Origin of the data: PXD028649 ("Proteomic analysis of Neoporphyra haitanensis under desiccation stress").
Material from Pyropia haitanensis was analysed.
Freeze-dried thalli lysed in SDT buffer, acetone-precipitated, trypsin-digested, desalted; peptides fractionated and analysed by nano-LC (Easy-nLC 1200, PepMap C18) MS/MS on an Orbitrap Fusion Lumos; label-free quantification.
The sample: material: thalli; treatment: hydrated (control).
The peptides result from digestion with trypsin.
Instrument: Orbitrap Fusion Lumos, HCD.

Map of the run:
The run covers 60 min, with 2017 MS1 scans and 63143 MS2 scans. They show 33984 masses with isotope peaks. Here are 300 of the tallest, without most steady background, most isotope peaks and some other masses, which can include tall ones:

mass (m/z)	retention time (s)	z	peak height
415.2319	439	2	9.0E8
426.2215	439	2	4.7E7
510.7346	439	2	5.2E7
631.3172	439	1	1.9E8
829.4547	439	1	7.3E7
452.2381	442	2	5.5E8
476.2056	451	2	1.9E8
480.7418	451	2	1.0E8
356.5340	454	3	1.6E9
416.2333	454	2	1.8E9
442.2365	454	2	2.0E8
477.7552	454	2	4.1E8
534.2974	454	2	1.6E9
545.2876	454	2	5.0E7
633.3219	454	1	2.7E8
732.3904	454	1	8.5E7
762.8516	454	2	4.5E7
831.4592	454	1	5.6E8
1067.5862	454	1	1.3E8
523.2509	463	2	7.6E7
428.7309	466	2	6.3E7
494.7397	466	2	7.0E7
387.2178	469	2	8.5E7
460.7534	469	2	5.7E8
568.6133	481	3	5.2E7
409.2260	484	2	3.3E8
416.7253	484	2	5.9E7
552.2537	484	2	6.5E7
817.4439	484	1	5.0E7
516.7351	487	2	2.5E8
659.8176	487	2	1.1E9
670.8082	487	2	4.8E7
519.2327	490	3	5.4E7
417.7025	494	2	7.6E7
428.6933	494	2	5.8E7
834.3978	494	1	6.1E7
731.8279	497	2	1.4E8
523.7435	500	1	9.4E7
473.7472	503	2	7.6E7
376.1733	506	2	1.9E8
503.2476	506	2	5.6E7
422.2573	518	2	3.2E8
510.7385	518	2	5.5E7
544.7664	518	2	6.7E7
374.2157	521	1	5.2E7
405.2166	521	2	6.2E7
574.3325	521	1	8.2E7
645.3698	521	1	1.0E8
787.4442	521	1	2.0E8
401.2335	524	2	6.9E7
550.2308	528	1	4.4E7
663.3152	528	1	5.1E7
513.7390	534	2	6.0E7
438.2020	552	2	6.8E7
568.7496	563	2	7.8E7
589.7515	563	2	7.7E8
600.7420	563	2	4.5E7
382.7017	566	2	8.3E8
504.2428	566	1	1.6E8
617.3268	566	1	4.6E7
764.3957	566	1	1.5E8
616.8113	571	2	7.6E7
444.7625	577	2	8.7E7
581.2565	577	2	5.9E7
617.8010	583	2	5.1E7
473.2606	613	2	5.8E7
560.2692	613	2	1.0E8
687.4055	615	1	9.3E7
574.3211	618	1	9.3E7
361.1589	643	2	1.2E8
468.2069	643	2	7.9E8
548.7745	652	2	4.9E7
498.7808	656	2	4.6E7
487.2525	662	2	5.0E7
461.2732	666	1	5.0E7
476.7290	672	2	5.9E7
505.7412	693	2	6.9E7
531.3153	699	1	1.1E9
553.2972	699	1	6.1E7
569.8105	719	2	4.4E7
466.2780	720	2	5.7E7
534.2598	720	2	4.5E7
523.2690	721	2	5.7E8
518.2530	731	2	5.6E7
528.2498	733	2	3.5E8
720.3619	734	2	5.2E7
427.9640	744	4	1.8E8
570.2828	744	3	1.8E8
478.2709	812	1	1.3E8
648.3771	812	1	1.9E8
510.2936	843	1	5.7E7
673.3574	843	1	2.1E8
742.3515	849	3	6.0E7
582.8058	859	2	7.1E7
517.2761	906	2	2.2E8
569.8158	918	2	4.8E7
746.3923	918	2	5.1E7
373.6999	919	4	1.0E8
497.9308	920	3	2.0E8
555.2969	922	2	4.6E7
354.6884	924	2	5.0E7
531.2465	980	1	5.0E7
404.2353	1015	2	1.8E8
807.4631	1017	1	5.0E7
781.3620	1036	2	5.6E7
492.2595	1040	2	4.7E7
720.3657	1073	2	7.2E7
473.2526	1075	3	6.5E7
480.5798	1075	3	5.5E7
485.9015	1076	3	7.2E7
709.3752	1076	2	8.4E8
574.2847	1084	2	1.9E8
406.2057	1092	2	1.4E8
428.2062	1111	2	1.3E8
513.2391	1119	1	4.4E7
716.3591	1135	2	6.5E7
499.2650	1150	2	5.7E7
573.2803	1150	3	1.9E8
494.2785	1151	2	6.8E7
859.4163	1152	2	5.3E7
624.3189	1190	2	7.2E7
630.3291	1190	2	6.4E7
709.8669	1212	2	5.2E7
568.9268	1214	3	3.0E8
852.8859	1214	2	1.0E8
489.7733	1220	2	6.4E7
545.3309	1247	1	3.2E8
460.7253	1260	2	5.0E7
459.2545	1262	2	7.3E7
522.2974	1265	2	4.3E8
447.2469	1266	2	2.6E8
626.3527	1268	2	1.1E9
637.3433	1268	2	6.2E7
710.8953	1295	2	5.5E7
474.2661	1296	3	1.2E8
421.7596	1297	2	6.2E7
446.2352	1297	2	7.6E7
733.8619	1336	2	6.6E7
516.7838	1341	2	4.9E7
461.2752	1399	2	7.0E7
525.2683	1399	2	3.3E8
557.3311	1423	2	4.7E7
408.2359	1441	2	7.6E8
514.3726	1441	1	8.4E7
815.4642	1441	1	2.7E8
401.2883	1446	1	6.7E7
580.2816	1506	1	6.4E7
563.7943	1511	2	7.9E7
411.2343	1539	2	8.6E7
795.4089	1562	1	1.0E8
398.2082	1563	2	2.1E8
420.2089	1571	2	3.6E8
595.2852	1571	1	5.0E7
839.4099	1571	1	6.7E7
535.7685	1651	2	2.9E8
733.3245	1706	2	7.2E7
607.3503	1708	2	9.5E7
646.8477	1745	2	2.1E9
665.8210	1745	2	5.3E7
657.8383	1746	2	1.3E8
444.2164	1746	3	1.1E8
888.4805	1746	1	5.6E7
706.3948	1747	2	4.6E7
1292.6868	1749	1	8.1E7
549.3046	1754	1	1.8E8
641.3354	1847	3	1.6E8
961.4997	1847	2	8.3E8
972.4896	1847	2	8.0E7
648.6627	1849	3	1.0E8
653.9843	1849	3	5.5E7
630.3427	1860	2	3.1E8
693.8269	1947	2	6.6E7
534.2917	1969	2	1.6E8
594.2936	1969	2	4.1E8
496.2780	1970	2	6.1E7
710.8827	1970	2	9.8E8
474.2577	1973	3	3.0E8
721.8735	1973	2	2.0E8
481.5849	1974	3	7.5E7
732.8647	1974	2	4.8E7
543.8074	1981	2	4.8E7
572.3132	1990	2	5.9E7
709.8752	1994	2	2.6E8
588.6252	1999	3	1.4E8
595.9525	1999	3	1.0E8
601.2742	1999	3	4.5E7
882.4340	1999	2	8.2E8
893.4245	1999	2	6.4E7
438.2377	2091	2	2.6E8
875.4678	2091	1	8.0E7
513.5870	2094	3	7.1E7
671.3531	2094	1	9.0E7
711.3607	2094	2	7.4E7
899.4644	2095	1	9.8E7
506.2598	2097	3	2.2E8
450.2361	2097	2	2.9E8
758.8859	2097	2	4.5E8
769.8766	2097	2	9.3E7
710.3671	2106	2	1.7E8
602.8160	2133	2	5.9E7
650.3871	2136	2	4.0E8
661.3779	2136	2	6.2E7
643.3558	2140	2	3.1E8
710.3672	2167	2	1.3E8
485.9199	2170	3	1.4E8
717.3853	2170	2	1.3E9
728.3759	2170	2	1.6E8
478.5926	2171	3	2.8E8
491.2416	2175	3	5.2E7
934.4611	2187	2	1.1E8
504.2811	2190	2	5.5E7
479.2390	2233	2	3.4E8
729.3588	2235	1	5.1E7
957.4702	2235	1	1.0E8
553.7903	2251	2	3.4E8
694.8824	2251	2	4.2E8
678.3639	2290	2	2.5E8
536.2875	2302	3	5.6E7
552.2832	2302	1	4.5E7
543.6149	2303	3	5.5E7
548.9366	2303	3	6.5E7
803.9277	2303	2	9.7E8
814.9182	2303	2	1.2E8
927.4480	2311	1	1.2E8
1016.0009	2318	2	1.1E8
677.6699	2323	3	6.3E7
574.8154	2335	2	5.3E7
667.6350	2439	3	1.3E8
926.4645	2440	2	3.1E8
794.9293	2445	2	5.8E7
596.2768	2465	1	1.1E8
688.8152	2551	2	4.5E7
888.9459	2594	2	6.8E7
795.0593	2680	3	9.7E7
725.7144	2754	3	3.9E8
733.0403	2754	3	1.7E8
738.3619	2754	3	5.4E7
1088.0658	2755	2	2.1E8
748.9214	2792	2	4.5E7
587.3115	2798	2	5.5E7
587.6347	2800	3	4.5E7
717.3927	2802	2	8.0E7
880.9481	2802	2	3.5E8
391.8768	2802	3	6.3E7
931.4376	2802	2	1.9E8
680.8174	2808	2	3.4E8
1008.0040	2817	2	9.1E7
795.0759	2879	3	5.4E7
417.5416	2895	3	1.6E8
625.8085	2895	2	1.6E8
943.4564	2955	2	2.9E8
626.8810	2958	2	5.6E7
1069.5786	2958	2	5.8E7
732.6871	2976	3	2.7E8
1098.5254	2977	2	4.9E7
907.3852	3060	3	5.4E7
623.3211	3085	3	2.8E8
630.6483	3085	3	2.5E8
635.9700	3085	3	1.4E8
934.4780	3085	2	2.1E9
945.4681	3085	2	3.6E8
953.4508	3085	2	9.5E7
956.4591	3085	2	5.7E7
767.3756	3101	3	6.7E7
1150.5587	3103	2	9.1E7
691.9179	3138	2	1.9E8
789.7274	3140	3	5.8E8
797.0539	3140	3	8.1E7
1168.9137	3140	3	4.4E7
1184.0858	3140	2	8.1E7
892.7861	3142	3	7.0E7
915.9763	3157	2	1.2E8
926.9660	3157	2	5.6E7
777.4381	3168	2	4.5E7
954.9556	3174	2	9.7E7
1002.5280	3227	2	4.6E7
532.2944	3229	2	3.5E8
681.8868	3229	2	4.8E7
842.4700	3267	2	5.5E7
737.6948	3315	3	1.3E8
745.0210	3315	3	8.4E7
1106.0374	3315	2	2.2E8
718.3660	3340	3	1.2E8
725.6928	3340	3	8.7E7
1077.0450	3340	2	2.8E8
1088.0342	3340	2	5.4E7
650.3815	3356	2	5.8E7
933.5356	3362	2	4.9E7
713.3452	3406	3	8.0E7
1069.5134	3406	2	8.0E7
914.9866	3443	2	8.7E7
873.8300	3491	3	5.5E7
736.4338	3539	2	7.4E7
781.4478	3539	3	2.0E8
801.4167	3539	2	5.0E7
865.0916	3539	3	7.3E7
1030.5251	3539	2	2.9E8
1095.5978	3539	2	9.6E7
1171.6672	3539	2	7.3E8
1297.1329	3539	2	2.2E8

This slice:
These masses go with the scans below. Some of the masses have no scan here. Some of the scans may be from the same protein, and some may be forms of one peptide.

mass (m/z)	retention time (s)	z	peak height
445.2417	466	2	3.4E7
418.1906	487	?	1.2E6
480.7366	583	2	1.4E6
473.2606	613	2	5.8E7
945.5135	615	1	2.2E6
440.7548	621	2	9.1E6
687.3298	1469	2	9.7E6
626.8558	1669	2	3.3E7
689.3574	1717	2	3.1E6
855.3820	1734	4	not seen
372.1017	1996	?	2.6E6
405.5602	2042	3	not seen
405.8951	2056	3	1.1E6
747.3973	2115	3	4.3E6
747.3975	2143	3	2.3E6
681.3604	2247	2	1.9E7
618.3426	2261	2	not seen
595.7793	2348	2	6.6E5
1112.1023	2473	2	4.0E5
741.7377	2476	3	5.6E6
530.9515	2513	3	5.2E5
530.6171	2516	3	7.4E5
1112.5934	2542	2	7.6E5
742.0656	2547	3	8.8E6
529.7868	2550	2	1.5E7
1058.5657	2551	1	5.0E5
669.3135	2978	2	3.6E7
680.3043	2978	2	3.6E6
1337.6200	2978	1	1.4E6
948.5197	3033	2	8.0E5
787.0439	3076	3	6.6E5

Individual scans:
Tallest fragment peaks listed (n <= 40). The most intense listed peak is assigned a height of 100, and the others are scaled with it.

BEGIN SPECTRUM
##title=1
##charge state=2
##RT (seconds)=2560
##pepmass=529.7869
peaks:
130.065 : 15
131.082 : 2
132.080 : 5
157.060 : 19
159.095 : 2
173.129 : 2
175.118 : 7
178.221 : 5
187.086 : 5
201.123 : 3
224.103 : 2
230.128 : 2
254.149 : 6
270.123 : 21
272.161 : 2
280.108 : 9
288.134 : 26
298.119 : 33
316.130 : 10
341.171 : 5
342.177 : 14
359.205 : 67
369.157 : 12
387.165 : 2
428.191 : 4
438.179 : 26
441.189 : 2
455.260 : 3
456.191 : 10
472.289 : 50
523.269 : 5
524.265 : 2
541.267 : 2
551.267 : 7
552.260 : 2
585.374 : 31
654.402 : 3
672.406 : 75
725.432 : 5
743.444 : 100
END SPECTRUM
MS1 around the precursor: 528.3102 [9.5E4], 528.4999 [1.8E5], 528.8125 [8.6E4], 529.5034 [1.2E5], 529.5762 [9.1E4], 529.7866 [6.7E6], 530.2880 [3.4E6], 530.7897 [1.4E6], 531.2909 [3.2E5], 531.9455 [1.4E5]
Suggested sequence: EWASLLPSR, near certain, 99%
Fragment annotation:
m/z 175.118: y1
m/z 359.205: y3
m/z 472.289: y4
m/z 585.374: y5
m/z 672.406: y6
m/z 743.444: y7
m/z 316.130: b2
m/z 387.165: b3
m/z 342.177: y3-NH3
m/z 455.260: y4-NH3
m/z 725.432: y7-H2O
m/z 298.119: b2-H2O
m/z 369.157: b3-H2O
m/z 456.191: b4-H2O
m/z 288.134: a2
m/z 173.129: SL-CO internal
m/z 201.123: SL internal
m/z 254.149: ASL-H2O internal
m/z 272.161: ASL internal

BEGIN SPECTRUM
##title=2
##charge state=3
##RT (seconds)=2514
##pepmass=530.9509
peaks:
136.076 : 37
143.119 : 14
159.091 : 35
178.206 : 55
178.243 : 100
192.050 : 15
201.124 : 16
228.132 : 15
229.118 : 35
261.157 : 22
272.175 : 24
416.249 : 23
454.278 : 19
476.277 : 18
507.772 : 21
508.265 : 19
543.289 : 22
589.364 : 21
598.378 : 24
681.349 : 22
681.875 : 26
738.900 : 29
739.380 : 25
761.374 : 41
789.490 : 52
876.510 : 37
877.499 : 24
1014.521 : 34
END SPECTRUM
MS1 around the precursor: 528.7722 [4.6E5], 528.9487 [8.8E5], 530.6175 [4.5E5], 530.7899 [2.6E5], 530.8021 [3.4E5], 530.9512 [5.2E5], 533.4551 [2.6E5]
Suggested sequence: LDYIAHVQIFENK isolated at M+1, likely, 65%
Fragment annotation:
m/z 261.157: y2
m/z 1014.521: y8
m/z 507.772: y8++
m/z 543.289: y9++
m/z 229.118: b2
m/z 761.374: y6-NH3
m/z 201.124: a2
m/z 136.076: imm. Y

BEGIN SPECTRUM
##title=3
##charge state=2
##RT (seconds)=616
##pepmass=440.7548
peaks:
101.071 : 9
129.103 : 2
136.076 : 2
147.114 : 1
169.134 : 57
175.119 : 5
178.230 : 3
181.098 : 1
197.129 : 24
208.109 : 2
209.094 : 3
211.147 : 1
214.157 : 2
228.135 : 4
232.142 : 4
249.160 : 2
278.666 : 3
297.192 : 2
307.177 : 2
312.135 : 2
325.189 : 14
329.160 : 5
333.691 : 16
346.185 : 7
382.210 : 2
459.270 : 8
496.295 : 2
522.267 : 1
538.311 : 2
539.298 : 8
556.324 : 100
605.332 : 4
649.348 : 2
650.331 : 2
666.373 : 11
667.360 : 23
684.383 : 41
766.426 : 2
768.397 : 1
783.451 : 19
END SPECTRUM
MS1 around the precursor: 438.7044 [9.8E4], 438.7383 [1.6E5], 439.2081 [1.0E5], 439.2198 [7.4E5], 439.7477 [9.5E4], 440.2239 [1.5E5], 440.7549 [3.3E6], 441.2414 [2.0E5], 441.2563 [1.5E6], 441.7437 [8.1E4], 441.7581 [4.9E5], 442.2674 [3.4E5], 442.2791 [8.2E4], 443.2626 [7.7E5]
Suggested sequence: PVQPLNGR, near certain, 99%
Fragment annotation:
m/z 175.119: y1
m/z 232.142: y2
m/z 346.185: y3
m/z 459.270: y4
m/z 556.324: y5
m/z 278.666: y5++
m/z 684.383: y6
m/z 783.451: y7
m/z 197.129: b2
m/z 325.189: b3
m/z 329.160: y3-NH3
m/z 539.298: y5-NH3
m/z 667.360: y6-NH3
m/z 766.426: y7-NH3
m/z 307.177: b3-H2O
m/z 169.134: a2
m/z 297.192: a3
m/z 211.147: PL internal
m/z 228.135: VQ internal
m/z 382.210: PLNG internal
m/z 101.071: imm. Q

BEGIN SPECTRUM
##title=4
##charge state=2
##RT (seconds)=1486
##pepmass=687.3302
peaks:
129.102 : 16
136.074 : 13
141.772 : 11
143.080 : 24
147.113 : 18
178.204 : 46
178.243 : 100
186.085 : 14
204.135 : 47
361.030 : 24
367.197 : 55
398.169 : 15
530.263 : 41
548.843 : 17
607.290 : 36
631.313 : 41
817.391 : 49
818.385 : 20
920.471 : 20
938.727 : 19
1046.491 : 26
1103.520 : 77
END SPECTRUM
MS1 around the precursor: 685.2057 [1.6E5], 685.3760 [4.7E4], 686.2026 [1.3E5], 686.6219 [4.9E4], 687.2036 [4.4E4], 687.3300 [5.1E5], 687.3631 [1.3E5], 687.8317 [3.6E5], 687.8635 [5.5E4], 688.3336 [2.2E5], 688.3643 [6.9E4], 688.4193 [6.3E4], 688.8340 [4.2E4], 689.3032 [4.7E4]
Suggested sequence: AAQGTQWTYYGK, near certain, 99%
Fragment annotation:
m/z 147.113: y1
m/z 204.135: y2
m/z 367.197: y3
m/z 530.263: y4
m/z 631.313: y5
m/z 817.391: y6
m/z 1046.491: y8
m/z 1103.520: y9
m/z 143.080: b2
m/z 129.102: y1-H2O
m/z 607.290: y10-H2O++
m/z 136.074: imm. Y

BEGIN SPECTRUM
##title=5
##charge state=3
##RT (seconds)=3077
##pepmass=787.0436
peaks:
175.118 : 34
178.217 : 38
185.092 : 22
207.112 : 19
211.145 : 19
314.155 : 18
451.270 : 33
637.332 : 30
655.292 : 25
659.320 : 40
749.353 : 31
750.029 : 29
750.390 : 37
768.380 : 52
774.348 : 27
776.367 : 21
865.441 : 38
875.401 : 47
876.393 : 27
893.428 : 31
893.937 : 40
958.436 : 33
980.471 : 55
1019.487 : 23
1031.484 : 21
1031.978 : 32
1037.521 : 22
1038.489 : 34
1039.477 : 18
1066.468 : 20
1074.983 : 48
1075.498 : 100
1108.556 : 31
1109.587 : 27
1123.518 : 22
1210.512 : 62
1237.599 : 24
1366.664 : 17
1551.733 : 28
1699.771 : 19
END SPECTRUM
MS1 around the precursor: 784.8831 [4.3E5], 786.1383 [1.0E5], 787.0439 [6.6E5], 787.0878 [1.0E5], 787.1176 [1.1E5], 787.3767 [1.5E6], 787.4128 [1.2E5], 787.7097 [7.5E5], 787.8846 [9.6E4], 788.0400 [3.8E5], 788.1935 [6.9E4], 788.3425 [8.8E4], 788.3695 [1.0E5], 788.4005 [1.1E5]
Suggested sequence: IPSFESFGEQEKDDLADIYR, near certain, 99%
Fragment annotation:
m/z 175.118: y1
m/z 451.270: y3
m/z 637.332: y5
m/z 865.441: y7
m/z 980.471: y8
m/z 1108.556: y9
m/z 1237.599: y10
m/z 1551.733: y13
m/z 776.367: y13++
m/z 893.428: y15++
m/z 1031.484: y17++
m/z 1074.983: y18++
m/z 1123.518: y19++
m/z 749.353: y19+++
m/z 211.145: b2
m/z 1066.468: y18-NH3++
m/z 893.937: y15++ isotope
m/z 1031.978: y17++ isotope

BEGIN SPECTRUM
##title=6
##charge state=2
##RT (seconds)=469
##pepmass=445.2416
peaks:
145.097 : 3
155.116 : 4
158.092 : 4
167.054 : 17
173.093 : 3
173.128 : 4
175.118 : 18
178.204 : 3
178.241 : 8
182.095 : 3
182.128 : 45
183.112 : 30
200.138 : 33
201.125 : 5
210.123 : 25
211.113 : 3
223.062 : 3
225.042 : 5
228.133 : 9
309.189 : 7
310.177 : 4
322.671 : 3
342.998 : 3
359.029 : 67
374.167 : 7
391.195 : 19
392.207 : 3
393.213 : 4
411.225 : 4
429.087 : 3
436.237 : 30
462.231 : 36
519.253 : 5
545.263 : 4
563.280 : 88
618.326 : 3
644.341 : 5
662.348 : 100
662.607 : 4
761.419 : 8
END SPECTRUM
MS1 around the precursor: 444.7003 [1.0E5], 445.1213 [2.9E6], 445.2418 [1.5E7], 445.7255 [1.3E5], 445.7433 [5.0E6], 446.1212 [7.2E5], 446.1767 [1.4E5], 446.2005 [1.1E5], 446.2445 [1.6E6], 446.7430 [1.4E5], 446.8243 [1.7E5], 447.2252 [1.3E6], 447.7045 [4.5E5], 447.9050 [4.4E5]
Suggested sequence: QVVTASER, near certain, 99%
Fragment annotation:
m/z 175.118: y1
m/z 391.195: y3
m/z 462.231: y4
m/z 563.280: y5
m/z 662.348: y6
m/z 761.419: y7
m/z 228.133: b2
m/z 158.092: y1-NH3
m/z 374.167: y3-NH3
m/z 545.263: y5-H2O
m/z 644.341: y6-H2O
m/z 322.671: y6-H2O++
m/z 210.123: b2-H2O
m/z 309.189: b3-H2O
m/z 310.177: b3-NH3
m/z 411.225: b4-NH3
m/z 200.138: a2
m/z 436.237: parent-H2O++
m/z 145.097: TA-CO internal
m/z 173.093: TA internal
m/z 173.128: VT-CO internal
m/z 183.112: VT-H2O internal
m/z 201.125: VT internal

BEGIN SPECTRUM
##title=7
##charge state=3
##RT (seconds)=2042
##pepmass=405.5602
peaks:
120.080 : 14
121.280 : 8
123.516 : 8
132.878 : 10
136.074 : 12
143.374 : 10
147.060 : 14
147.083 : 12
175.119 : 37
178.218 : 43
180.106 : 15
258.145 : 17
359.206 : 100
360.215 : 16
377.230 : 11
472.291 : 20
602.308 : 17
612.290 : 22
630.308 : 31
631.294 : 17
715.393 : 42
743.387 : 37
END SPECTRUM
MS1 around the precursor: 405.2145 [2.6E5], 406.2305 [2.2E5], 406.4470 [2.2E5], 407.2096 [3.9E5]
Compared with scan 1, the neutral mass is about 156.10 Da heavier. The peaks in common include scan 1's y1, y3 and y4.
Suggested sequence: REWASLLPSR, likely, 80%
Fragment annotation:
m/z 175.119: y1
m/z 359.206: y3
m/z 180.106: y3++
m/z 472.291: y4
m/z 630.308: b5
m/z 743.387: b6
m/z 612.290: b5-H2O
m/z 602.308: a5
m/z 715.393: a6

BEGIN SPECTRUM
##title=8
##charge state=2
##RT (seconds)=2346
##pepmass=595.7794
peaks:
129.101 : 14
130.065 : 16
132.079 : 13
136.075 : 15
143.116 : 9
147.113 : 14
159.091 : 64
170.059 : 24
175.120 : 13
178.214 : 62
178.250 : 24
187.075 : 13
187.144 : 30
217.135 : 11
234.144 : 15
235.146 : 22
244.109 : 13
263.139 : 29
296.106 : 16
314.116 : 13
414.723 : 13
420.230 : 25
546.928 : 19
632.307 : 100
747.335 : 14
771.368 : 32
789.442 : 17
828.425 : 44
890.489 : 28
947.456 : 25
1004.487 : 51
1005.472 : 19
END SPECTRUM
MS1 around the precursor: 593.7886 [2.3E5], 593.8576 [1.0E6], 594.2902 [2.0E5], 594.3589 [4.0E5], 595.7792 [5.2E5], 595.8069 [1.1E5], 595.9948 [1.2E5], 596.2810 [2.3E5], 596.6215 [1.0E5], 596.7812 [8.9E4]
Suggested sequence: WGSLDPDWSK, near certain, 99%
Fragment annotation:
m/z 147.113: y1
m/z 234.144: y2
m/z 420.230: y3
m/z 632.307: y5
m/z 747.335: y6
m/z 947.456: y8
m/z 1004.487: y9
m/z 244.109: b2
m/z 159.091: imm. W

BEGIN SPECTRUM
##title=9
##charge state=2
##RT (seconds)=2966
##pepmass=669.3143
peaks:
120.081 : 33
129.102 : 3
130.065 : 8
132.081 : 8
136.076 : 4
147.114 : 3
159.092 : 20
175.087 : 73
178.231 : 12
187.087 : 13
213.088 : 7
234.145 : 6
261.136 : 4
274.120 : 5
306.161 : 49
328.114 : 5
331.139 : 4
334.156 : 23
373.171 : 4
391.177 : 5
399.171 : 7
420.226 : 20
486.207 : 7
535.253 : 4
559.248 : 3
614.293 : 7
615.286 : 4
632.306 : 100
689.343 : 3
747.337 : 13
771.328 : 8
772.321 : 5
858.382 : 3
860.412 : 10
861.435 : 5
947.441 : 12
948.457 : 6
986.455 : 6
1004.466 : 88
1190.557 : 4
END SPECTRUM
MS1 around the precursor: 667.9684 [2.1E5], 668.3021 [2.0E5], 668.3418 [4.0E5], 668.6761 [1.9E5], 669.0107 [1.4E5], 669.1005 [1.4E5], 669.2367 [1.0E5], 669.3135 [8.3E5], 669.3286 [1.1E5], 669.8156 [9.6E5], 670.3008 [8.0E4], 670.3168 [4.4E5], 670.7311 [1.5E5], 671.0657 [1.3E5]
Relative to scan 8, this peptide measures about 147.07 Da heavier. Recurring here: scan 8's y1, y2, y3, y5, y6, y8 and y9. Moved by the same mass: scan 8's b2 to 391.177 (b3 here).
Suggested sequence: FWGSLDPDWSK, near certain, 99%
Fragment annotation:
m/z 147.114: y1
m/z 234.145: y2
m/z 420.226: y3
m/z 535.253: y4
m/z 632.306: y5
m/z 747.337: y6
m/z 860.412: y7
m/z 947.441: y8
m/z 1004.466: y9
m/z 1190.557: y10
m/z 334.156: b2
m/z 391.177: b3
m/z 129.102: y1-H2O
m/z 614.293: y5-H2O
m/z 615.286: y5-NH3
m/z 986.455: y9-H2O
m/z 373.171: b3-H2O
m/z 306.161: a2
m/z 213.088: DP internal
m/z 274.120: WS internal
m/z 328.114: DPD internal
m/z 331.139: WGS internal
m/z 120.081: imm. F
m/z 159.092: imm. W

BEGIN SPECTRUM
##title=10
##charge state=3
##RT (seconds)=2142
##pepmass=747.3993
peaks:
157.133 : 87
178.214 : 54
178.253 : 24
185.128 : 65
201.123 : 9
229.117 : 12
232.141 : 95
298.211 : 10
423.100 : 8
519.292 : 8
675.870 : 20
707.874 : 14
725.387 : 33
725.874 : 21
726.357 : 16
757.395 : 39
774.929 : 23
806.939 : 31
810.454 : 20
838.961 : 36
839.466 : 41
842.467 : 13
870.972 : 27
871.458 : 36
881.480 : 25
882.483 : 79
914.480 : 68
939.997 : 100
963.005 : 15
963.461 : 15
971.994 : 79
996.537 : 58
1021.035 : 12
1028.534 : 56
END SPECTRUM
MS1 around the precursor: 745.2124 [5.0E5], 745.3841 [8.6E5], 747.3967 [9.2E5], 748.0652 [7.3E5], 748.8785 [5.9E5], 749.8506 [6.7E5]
Suggested sequence: ALLDSGAVVM(+15.99)TERPVQPLN(+0.98)GR, very likely, 90%
Fragment annotation:
m/z 232.141: y2
m/z 881.480: y8
m/z 519.292: y9++
m/z 757.395: y13++
m/z 806.939: y14++
m/z 870.972: y16++
m/z 914.480: y17++
m/z 971.994: y18++
m/z 1028.534: y19++
m/z 185.128: b2
m/z 298.211: b3
m/z 774.929: y14-CH4SO++
m/z 838.961: y16-CH4SO++
m/z 963.461: y18-NH3++
m/z 996.537: y19-CH4SO++
m/z 157.133: a2
m/z 201.123: LD-CO internal
m/z 229.117: LD internal
m/z 839.466: y16-CH4SO++ isotope

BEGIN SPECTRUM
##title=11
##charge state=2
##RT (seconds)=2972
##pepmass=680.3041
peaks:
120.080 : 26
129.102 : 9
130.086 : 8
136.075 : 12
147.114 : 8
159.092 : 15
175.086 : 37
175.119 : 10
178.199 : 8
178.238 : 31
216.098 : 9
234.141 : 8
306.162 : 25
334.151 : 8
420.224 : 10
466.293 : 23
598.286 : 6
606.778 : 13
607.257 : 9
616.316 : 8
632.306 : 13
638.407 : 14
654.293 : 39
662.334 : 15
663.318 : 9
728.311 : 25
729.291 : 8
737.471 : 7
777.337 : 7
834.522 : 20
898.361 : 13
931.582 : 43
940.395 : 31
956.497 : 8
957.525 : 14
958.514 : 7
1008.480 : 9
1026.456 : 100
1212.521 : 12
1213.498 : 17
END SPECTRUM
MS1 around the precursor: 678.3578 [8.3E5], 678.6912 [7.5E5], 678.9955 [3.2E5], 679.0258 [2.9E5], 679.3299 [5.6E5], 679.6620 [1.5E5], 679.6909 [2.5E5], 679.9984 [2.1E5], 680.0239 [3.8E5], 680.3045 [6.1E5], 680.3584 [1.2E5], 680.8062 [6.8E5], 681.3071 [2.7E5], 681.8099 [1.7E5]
Against scan 9, the neutral mass is about 21.98 Da heavier. The peaks in common include that scan's b2, y1, y2, y3 and y5. Shifted by that mass: that scan's y9 to 1026.456, y10 to 1212.521.
Suggested sequence: FWGSLDPDWSK with a sodium ion in place of a proton (+21.982 Da) (unlocalised), very likely, 90%
Fragment annotation:
m/z 147.114: y1
m/z 234.141: y2
m/z 420.224: y3
m/z 632.306: y5
m/z 1026.456: y9
m/z 1212.521: y10
m/z 606.778: y10++
m/z 334.151: b2
m/z 728.311: b6
m/z 940.395: b8
m/z 1213.498: b10
m/z 129.102: y1-H2O
m/z 130.086: y1-NH3
m/z 306.162: a2
m/z 120.080: imm. F
m/z 159.092: imm. W

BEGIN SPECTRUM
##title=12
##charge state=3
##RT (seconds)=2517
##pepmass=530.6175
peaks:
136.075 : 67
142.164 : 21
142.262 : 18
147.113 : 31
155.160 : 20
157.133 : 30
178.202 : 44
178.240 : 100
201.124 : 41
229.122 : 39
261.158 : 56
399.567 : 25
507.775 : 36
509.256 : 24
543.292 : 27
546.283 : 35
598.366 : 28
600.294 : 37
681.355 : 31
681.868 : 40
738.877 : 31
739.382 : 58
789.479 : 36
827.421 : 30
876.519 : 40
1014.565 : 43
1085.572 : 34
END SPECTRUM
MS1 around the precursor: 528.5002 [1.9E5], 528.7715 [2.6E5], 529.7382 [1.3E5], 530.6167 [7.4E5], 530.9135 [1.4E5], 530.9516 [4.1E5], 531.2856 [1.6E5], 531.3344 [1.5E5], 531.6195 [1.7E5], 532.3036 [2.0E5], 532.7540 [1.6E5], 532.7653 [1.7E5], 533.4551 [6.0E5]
Suggested sequence: LDYIAHVQIFENK, very likely, 85%
Fragment annotation:
m/z 147.113: y1
m/z 261.158: y2
m/z 507.775: y8++
m/z 1085.572: y9
m/z 543.292: y9++
m/z 681.355: y11++
m/z 738.877: y12++
m/z 229.122: b2
m/z 201.124: a2
m/z 136.075: imm. Y

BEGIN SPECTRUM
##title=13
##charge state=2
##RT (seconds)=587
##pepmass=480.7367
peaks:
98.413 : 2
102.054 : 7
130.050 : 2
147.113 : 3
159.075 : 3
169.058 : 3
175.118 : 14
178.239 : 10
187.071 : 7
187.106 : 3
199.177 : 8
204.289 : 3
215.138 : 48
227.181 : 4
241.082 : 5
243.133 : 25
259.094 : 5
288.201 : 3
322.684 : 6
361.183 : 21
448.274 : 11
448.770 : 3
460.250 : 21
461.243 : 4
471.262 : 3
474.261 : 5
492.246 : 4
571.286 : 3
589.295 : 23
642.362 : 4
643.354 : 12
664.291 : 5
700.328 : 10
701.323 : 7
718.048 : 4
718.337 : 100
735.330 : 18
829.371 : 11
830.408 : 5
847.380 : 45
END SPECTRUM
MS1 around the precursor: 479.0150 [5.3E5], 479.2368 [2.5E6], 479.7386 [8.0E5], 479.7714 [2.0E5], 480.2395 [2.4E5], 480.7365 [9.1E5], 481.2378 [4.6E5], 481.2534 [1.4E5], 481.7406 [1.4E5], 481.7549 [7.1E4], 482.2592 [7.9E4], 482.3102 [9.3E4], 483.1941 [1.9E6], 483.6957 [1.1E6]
Suggested sequence: LEEEVGER, near certain, 99%
Fragment annotation:
m/z 175.118: y1
m/z 361.183: y3
m/z 460.250: y4
m/z 589.295: y5
m/z 718.337: y6
m/z 847.380: y7
m/z 243.133: b2
m/z 571.286: y5-H2O
m/z 700.328: y6-H2O
m/z 829.371: y7-H2O
m/z 215.138: a2
m/z 159.075: GE-CO internal
m/z 187.071: GE internal
m/z 241.082: EE-H2O internal
m/z 259.094: EE internal
m/z 102.054: imm. E

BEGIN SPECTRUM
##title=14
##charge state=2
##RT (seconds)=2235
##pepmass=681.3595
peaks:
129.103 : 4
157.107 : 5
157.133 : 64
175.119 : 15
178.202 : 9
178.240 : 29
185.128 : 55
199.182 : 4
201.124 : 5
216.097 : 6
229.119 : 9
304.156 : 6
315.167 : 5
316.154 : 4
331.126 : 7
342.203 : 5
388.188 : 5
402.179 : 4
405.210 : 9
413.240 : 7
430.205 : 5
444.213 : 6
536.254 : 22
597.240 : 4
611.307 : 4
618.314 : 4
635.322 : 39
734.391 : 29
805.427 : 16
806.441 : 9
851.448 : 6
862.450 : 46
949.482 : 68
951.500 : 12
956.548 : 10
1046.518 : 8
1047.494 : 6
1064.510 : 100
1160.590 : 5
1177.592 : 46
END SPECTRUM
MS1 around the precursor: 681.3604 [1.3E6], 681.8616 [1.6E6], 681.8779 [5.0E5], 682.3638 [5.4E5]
Suggested sequence: ALLDSGAVVMTER, near certain, 99%
Fragment annotation:
m/z 175.119: y1
m/z 405.210: y3
m/z 536.254: y4
m/z 635.322: y5
m/z 734.391: y6
m/z 805.427: y7
m/z 862.450: y8
m/z 949.482: y9
m/z 1064.510: y10
m/z 1177.592: y11
m/z 185.128: b2
m/z 413.240: b4
m/z 388.188: y3-NH3
m/z 157.133: a2
m/z 201.124: LD-CO internal
m/z 216.097: SGA internal
m/z 229.119: LD internal
m/z 315.167: SGAV internal
m/z 316.154: LDS internal
m/z 331.126: DSGA internal
m/z 342.203: LLD internal

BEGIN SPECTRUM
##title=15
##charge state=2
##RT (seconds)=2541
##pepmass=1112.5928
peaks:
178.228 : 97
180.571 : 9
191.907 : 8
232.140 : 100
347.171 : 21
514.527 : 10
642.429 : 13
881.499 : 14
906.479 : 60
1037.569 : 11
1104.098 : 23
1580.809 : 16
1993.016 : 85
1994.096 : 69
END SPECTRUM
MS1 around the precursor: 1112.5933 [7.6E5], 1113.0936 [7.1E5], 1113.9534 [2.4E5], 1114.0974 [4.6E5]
Relative to scan 10, this peptide measures about 16.01 Da lighter. Recurring here: that scan's y2 and y8. Shifted by that mass, divided by the ion's charge: scan 10's y17++ to 906.479.
Suggested sequence: ALLDSGAVVMTERPVQPLN(+0.98)GR, very likely, 90%
Fragment annotation:
m/z 232.140: y2
m/z 347.171: y3
m/z 881.499: y8
m/z 1037.569: y9
m/z 906.479: y17++
m/z 1993.016: b19
m/z 1104.098: parent-NH3++

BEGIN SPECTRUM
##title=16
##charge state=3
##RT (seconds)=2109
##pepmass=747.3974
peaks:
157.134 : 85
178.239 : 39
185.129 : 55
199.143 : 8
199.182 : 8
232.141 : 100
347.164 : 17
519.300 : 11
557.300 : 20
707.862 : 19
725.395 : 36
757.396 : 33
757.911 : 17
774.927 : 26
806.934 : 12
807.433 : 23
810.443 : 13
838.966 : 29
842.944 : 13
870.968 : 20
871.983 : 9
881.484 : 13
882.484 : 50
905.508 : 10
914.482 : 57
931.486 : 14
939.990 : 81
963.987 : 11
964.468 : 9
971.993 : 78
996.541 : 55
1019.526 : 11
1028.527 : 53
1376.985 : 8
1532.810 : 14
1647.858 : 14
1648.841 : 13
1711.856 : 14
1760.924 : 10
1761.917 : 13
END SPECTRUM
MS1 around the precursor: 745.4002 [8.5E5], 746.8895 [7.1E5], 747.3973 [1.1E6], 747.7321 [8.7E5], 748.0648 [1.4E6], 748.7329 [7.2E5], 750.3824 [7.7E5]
The same precursor as scan 10. The peaks in common include that scan's y8, y9++, y13++, y14++, y16++, y17++, y18++ and y19++.
Suggested sequence: ALLDSGAVVM(+15.99)TERPVQPLN(+0.98)GR, near certain, 99%
Fragment annotation:
m/z 232.141: y2
m/z 347.164: y3
m/z 881.484: y8
m/z 519.300: y9++
m/z 707.862: y12++
m/z 757.396: y13++
m/z 806.934: y14++
m/z 870.968: y16++
m/z 914.482: y17++
m/z 971.993: y18++
m/z 1028.527: y19++
m/z 185.129: b2
m/z 557.300: b6
m/z 725.395: y13-CH4SO++
m/z 774.927: y14-CH4SO++
m/z 838.966: y16-CH4SO++
m/z 939.990: y18-CH4SO++
m/z 1019.526: y19-H2O++
m/z 157.134: a2
m/z 199.143: VV internal
m/z 807.433: y14++ isotope

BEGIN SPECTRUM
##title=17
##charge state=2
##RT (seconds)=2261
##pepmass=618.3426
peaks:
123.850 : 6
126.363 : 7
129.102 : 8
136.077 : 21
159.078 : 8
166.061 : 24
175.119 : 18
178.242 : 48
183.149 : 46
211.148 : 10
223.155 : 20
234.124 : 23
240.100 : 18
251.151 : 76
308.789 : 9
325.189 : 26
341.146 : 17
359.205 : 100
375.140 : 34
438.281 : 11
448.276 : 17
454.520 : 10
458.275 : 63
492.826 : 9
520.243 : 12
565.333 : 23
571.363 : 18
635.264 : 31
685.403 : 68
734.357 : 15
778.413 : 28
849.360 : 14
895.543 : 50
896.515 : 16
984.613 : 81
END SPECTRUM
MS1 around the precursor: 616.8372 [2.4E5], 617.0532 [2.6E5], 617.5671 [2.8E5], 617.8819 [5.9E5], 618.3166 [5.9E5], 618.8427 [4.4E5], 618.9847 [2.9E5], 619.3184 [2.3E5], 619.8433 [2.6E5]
Suggested sequence: (-17.03)-QQTPINIVPSR, near certain, 99%
Fragment annotation:
m/z 175.119: y1
m/z 359.205: y3
m/z 458.275: y4
m/z 571.363: y5
m/z 685.403: y6
m/z 895.543: y8
m/z 448.276: y8++
m/z 240.100: b2
m/z 341.146: b3
m/z 778.413: b7
m/z 325.189: PIN internal

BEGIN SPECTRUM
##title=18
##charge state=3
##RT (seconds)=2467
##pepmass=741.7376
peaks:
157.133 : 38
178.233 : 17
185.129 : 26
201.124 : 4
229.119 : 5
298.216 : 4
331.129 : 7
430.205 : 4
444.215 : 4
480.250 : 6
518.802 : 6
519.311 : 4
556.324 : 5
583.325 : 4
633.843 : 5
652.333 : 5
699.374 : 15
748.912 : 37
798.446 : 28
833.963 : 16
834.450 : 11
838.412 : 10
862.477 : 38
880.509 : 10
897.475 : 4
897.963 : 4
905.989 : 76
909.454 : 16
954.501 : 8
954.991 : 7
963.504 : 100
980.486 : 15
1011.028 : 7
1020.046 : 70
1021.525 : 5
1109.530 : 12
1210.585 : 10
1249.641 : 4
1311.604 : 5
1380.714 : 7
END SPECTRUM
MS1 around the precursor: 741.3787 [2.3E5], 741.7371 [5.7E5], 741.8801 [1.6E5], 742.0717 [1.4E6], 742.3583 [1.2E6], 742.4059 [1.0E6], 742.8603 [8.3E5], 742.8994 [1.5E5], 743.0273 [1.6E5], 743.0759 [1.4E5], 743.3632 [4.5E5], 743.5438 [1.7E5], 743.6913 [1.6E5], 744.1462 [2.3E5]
Relative to scan 16, this peptide measures about 16.98 Da lighter. The peaks in common include scan 16's b2. Shifted by that mass, divided by the ion's charge: scan 16's y12++ to 699.374, y13++ to 748.912, y14++ to 798.446, y16++ to 862.477, y17++ to 905.989.
Suggested sequence: ALLDSGAVVMTERPVQPLNGR, near certain, 99%
Fragment annotation:
m/z 556.324: y5
m/z 880.509: y8
m/z 518.802: y9++
m/z 583.325: y10++
m/z 633.843: y11++
m/z 699.374: y12++
m/z 748.912: y13++
m/z 798.446: y14++
m/z 833.963: y15++
m/z 862.477: y16++
m/z 905.989: y17++
m/z 963.504: y18++
m/z 1020.046: y19++
m/z 185.129: b2
m/z 298.216: b3
m/z 834.450: b16++
m/z 1380.714: y12-NH3
m/z 897.475: y17-NH3++
m/z 954.501: y18-H2O++
m/z 954.991: y18-NH3++
m/z 1011.028: y19-H2O++
m/z 157.133: a2
m/z 201.124: LD-CO internal
m/z 229.119: LD internal
m/z 331.129: DSGA internal

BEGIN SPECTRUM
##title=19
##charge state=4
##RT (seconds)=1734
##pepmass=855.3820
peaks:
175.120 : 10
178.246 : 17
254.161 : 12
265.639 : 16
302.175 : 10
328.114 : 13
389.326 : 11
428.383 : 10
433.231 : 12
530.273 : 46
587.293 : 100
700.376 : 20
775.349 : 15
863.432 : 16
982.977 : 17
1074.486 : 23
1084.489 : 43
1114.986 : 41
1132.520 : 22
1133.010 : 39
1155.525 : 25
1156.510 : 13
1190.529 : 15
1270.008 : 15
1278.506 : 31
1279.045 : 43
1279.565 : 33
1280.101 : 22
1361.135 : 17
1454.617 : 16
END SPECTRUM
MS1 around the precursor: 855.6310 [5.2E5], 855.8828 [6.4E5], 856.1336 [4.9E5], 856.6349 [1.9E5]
Suggested sequence: RPWQGSQEDAPSDNRPEYDPDDYLGPGNSR, very likely, 90%
Fragment annotation:
m/z 175.120: y1
m/z 530.273: y5
m/z 265.639: y5++
m/z 587.293: y6
m/z 700.376: y7
m/z 863.432: y8
m/z 1190.529: y11
m/z 254.161: b2
m/z 1084.489: b9
m/z 1155.525: b10
m/z 1454.617: b13
m/z 1114.986: b19++
m/z 1270.008: b22-NH3++
m/z 328.114: DPD internal

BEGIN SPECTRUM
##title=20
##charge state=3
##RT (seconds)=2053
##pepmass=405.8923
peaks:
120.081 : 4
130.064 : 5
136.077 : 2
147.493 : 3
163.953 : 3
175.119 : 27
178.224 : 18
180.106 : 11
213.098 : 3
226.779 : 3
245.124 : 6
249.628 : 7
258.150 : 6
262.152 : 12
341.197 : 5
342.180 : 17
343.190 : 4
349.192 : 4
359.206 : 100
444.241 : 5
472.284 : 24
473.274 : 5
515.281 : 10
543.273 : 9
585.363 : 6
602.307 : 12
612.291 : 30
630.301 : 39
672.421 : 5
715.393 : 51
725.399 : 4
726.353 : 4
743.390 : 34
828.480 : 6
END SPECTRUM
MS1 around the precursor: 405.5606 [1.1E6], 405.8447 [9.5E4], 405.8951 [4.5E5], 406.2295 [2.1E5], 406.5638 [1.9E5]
Suggested sequence: REWASLLPSR isolated at M+1, very likely, 90%
Fragment annotation:
m/z 175.119: y1
m/z 262.152: y2
m/z 359.206: y3
m/z 180.106: y3++
m/z 472.284: y4
m/z 585.363: y5
m/z 543.273: b4
m/z 630.301: b5
m/z 743.390: b6
m/z 245.124: y2-NH3
m/z 341.197: y3-H2O
m/z 342.180: y3-NH3
m/z 612.291: b5-H2O
m/z 726.353: b6-NH3
m/z 444.241: a3
m/z 602.307: a5
m/z 715.393: a6

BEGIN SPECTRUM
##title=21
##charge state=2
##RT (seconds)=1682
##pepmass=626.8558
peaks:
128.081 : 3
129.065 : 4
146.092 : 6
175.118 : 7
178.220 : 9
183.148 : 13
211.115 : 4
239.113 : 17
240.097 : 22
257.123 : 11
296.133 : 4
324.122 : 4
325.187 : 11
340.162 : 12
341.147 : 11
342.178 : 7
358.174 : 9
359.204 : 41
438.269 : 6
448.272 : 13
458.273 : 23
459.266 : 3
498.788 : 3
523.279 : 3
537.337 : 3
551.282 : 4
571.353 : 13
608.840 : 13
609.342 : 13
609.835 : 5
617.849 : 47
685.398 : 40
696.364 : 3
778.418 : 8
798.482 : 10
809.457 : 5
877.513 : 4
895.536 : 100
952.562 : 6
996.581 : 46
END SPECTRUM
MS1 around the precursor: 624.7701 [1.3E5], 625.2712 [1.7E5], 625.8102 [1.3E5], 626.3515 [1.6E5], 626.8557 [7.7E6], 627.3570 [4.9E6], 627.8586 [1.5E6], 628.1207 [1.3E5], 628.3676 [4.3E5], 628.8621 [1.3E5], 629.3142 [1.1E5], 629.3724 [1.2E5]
Against scan 17, this peptide measures about 17.03 Da heavier. Shared peaks include that scan's y1, y3, y4, y5, y6, y8 and y8++. Shifted by that mass: that scan's b2 to 257.123, b3 to 358.174.
Suggested sequence: QQTPINIVPSR, near certain, 99%
Fragment annotation:
m/z 175.118: y1
m/z 359.204: y3
m/z 458.273: y4
m/z 571.353: y5
m/z 685.398: y6
m/z 798.482: y7
m/z 895.536: y8
m/z 448.272: y8++
m/z 996.581: y9
m/z 498.788: y9++
m/z 257.123: b2
m/z 358.174: b3
m/z 342.178: y3-NH3
m/z 877.513: y8-H2O
m/z 239.113: b2-H2O
m/z 240.097: b2-NH3
m/z 340.162: b3-H2O
m/z 341.147: b3-NH3
m/z 551.282: b5-NH3
m/z 778.418: b7-NH3
m/z 617.849: parent-H2O++
m/z 325.187: PIN internal
m/z 438.269: PINI internal
m/z 537.337: PINIV internal

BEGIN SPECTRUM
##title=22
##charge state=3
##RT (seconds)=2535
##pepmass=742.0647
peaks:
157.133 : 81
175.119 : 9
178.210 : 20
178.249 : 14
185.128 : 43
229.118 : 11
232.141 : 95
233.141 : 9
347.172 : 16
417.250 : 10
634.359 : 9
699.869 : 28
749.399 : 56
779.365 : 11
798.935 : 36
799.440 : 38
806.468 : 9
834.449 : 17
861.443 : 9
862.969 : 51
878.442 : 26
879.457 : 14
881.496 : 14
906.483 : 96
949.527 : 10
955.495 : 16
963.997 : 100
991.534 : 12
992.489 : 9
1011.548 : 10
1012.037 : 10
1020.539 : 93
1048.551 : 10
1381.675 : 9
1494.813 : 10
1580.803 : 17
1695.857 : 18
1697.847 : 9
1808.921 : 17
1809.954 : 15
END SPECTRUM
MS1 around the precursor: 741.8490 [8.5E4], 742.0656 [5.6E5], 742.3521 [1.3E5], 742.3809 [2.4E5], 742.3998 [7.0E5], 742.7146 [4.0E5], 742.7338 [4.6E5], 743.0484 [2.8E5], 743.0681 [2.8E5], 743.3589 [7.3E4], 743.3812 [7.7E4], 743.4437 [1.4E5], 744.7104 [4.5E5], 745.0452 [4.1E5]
Same neutral mass as scan 15, in a different charge state and at about the same time. Shared peaks include scan 15's y2, y3, y8 and y17++.
Suggested sequence: ALLDSGAVVMTERPVQPLN(+0.98)GR, near certain, 99%
Fragment annotation:
m/z 175.119: y1
m/z 232.141: y2
m/z 347.172: y3
m/z 881.496: y8
m/z 699.869: y12++
m/z 749.399: y13++
m/z 798.935: y14++
m/z 862.969: y16++
m/z 906.483: y17++
m/z 963.997: y18++
m/z 1020.539: y19++
m/z 185.128: b2
m/z 834.449: b16++
m/z 1381.675: y12-NH3
m/z 955.495: y18-NH3++
m/z 1011.548: y19-H2O++
m/z 1012.037: y19-NH3++
m/z 157.133: a2
m/z 229.118: LD internal
m/z 799.440: y14++ isotope

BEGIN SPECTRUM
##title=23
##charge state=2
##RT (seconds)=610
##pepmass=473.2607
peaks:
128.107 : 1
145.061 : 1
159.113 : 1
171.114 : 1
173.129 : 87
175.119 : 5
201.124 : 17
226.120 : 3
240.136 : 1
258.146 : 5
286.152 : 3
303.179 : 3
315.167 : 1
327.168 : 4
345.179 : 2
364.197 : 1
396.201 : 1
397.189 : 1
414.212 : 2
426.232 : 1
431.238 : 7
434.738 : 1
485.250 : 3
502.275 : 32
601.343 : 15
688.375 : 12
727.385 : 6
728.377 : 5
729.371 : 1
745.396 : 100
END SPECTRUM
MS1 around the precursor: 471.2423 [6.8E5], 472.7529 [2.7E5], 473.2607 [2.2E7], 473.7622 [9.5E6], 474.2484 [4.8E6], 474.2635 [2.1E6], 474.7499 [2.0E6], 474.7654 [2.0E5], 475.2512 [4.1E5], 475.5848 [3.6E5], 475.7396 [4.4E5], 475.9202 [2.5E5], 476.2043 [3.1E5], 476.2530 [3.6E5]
Suggested sequence: SLGSVAQQR, near certain, 99%
Fragment annotation:
m/z 175.119: y1
m/z 303.179: y2
m/z 431.238: y3
m/z 502.275: y4
m/z 601.343: y5
m/z 688.375: y6
m/z 745.396: y7
m/z 201.124: b2
m/z 258.146: b3
m/z 345.179: b4
m/z 286.152: y2-NH3
m/z 414.212: y3-NH3
m/z 485.250: y4-NH3
m/z 727.385: y7-H2O
m/z 728.377: y7-NH3
m/z 364.197: y7-H2O++
m/z 240.136: b3-H2O
m/z 327.168: b4-H2O
m/z 426.232: b5-H2O
m/z 173.129: a2
m/z 145.061: GS internal
m/z 171.114: LG internal
m/z 315.167: GSVA internal

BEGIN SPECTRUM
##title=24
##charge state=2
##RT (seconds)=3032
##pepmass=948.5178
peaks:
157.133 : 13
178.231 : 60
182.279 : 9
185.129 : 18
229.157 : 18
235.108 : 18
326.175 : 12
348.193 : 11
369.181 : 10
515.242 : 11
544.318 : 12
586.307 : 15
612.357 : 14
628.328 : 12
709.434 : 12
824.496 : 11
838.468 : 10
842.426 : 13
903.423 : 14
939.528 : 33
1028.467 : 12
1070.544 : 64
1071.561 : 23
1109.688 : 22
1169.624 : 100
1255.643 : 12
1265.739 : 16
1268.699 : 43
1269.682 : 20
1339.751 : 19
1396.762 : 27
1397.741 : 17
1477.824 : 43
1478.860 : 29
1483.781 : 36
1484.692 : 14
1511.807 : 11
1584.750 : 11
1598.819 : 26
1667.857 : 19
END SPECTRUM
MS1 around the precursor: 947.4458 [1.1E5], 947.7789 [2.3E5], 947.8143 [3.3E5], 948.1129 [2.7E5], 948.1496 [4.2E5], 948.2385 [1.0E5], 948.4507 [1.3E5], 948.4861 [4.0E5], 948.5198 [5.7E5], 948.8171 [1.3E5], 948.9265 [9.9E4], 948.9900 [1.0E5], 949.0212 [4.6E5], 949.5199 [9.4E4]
Relative to scan 14, this peptide measures about 534.32 Da heavier. Recurring here: scan 14's b2. Shifted by that mass: that scan's y1 to 709.434 (y6 here), y3 to 939.528 (y8 here), y5 to 1169.624 (y10 here), y6 to 1268.699 (y11 here), y7 to 1339.751 (y12 here).
Suggested sequence: ALLDSGAVVMTERPVQPL, near certain, 99%
Fragment annotation:
m/z 229.157: y2
m/z 709.434: y6
m/z 838.468: y7
m/z 939.528: y8
m/z 1169.624: y10
m/z 1268.699: y11
m/z 1339.751: y12
m/z 1396.762: y13
m/z 1483.781: y14
m/z 1598.819: y15
m/z 185.129: b2
m/z 628.328: b7
m/z 1667.857: b16
m/z 157.133: a2

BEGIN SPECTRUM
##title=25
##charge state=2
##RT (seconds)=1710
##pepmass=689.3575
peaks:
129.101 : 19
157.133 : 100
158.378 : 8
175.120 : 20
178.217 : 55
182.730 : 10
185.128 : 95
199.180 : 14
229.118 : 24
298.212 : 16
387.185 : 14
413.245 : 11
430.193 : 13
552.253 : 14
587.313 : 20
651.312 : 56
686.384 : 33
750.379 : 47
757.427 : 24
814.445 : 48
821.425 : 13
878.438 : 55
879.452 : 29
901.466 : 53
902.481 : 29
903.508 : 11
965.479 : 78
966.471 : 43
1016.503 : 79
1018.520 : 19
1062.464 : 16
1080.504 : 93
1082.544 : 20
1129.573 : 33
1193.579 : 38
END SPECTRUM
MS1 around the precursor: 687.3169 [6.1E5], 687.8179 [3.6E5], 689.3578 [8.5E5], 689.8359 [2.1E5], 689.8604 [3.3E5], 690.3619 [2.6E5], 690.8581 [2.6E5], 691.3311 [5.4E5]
Relative to scan 14, this peptide measures about 16.00 Da heavier. The peaks in common include that scan's b2, b4 and y1. Moved by the same mass: scan 14's y4 to 552.253, y5 to 651.312, y6 to 750.379, y7 to 821.425, y8 to 878.438.
Suggested sequence: ALLDSGAVVM(+15.99)TER, near certain, 99%
Fragment annotation:
m/z 175.120: y1
m/z 552.253: y4
m/z 651.312: y5
m/z 750.379: y6
m/z 821.425: y7
m/z 878.438: y8
m/z 965.479: y9
m/z 1080.504: y10
m/z 1193.579: y11
m/z 185.128: b2
m/z 298.212: b3
m/z 413.245: b4
m/z 587.313: y5-CH4SO
m/z 686.384: y6-CH4SO
m/z 814.445: y8-CH4SO
m/z 1016.503: y10-CH4SO
m/z 157.133: a2
m/z 229.118: LD internal

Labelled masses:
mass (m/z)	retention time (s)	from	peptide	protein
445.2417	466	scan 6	QVVTASER	carbonic anhydrase (A0A075WWF4)
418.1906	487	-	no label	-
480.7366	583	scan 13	LEEEVGER	UDP-glucose--hexose-1-phosphate uridylyltransferase (A0A1J0I8V0)
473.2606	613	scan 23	SLGSVAQQR	carbonic anhydrase (A0A075WWF4)
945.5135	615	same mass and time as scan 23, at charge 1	SLGSVAQQR	carbonic anhydrase (A0A075WWF4)
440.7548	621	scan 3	PVQPLNGR	carbonic anhydrase (A0A075WWF4)
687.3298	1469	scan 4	AAQGTQWTYYGK	carbonic anhydrase (A0A075WWF4)
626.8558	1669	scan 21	QQTPINIVPSR	carbonic anhydrase (A0A075WWF4)
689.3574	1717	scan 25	ALLDSGAVVM(+15.99)TER	carbonic anhydrase (A0A075WWF4)
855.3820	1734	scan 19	RPWQGSQEDAPSDNRPEYDPDDYLGPGNSR	UDP-glucose--hexose-1-phosphate uridylyltransferase (A0A1J0I8V0)
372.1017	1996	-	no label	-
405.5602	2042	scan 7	REWASLLPSR (uncertain)	carbonic anhydrase (A0A075WWF4), if the peptide is right
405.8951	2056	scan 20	REWASLLPSR isolated at M+1	carbonic anhydrase (A0A075WWF4)
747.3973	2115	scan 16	ALLDSGAVVM(+15.99)TERPVQPLN(+0.98)GR	carbonic anhydrase (A0A075WWF4)
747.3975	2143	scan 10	ALLDSGAVVM(+15.99)TERPVQPLN(+0.98)GR	carbonic anhydrase (A0A075WWF4)
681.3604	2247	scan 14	ALLDSGAVVMTER	carbonic anhydrase (A0A075WWF4)
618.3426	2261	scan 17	(-17.03)-QQTPINIVPSR	carbonic anhydrase (A0A075WWF4)
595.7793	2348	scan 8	WGSLDPDWSK	carbonic anhydrase (A0A075WWF4)
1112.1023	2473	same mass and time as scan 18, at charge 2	ALLDSGAVVMTERPVQPLNGR	carbonic anhydrase (A0A075WWF4)
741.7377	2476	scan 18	ALLDSGAVVMTERPVQPLNGR	carbonic anhydrase (A0A075WWF4)
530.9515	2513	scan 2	LDYIAHVQIFENK isolated at M+1 (uncertain)	a variant or close relative of UDP-glucose--hexose-1-phosphate uridylyltransferase (A0A1J0I8V0), if the peptide is right
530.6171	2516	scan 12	LDYIAHVQIFENK	a variant or close relative of UDP-glucose--hexose-1-phosphate uridylyltransferase (A0A1J0I8V0)
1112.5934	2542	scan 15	ALLDSGAVVMTERPVQPLN(+0.98)GR	carbonic anhydrase (A0A075WWF4)
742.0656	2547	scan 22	ALLDSGAVVMTERPVQPLN(+0.98)GR	carbonic anhydrase (A0A075WWF4)
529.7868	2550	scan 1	EWASLLPSR	carbonic anhydrase (A0A075WWF4)
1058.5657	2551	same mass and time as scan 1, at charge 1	EWASLLPSR	carbonic anhydrase (A0A075WWF4)
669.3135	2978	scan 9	FWGSLDPDWSK	carbonic anhydrase (A0A075WWF4)
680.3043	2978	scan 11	FWGSLDPDWSK with a sodium ion in place of a proton (+21.982 Da); the site is not settled	carbonic anhydrase (A0A075WWF4)
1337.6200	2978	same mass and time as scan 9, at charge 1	FWGSLDPDWSK	carbonic anhydrase (A0A075WWF4)
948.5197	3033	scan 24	ALLDSGAVVMTERPVQPL	carbonic anhydrase (A0A075WWF4)
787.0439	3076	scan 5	IPSFESFGEQEKDDLADIYR	UDP-glucose--hexose-1-phosphate uridylyltransferase (A0A1J0I8V0)

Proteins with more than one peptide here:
- Scans 1, 3, 4, 6, 8, 9, 10, 11, 14, 15, 16, 17, 18, 20, 21, 22, 23, 24 and 25: 12 peptides of carbonic anhydrase (A0A075WWF4, Pyropia haitanensis). These scans cover residues 31-42, 47-57, 63-73, 79-87, 198-207, 233-240 and 248-268 of its 275 residues. Scan 7 may belong here too.
- Scans 5, 12, 13 and 19: 4 peptides of UDP-glucose--hexose-1-phosphate uridylyltransferase (A0A1J0I8V0, Pyropia haitanensis) or of its close relatives. Scan 2 may belong here too.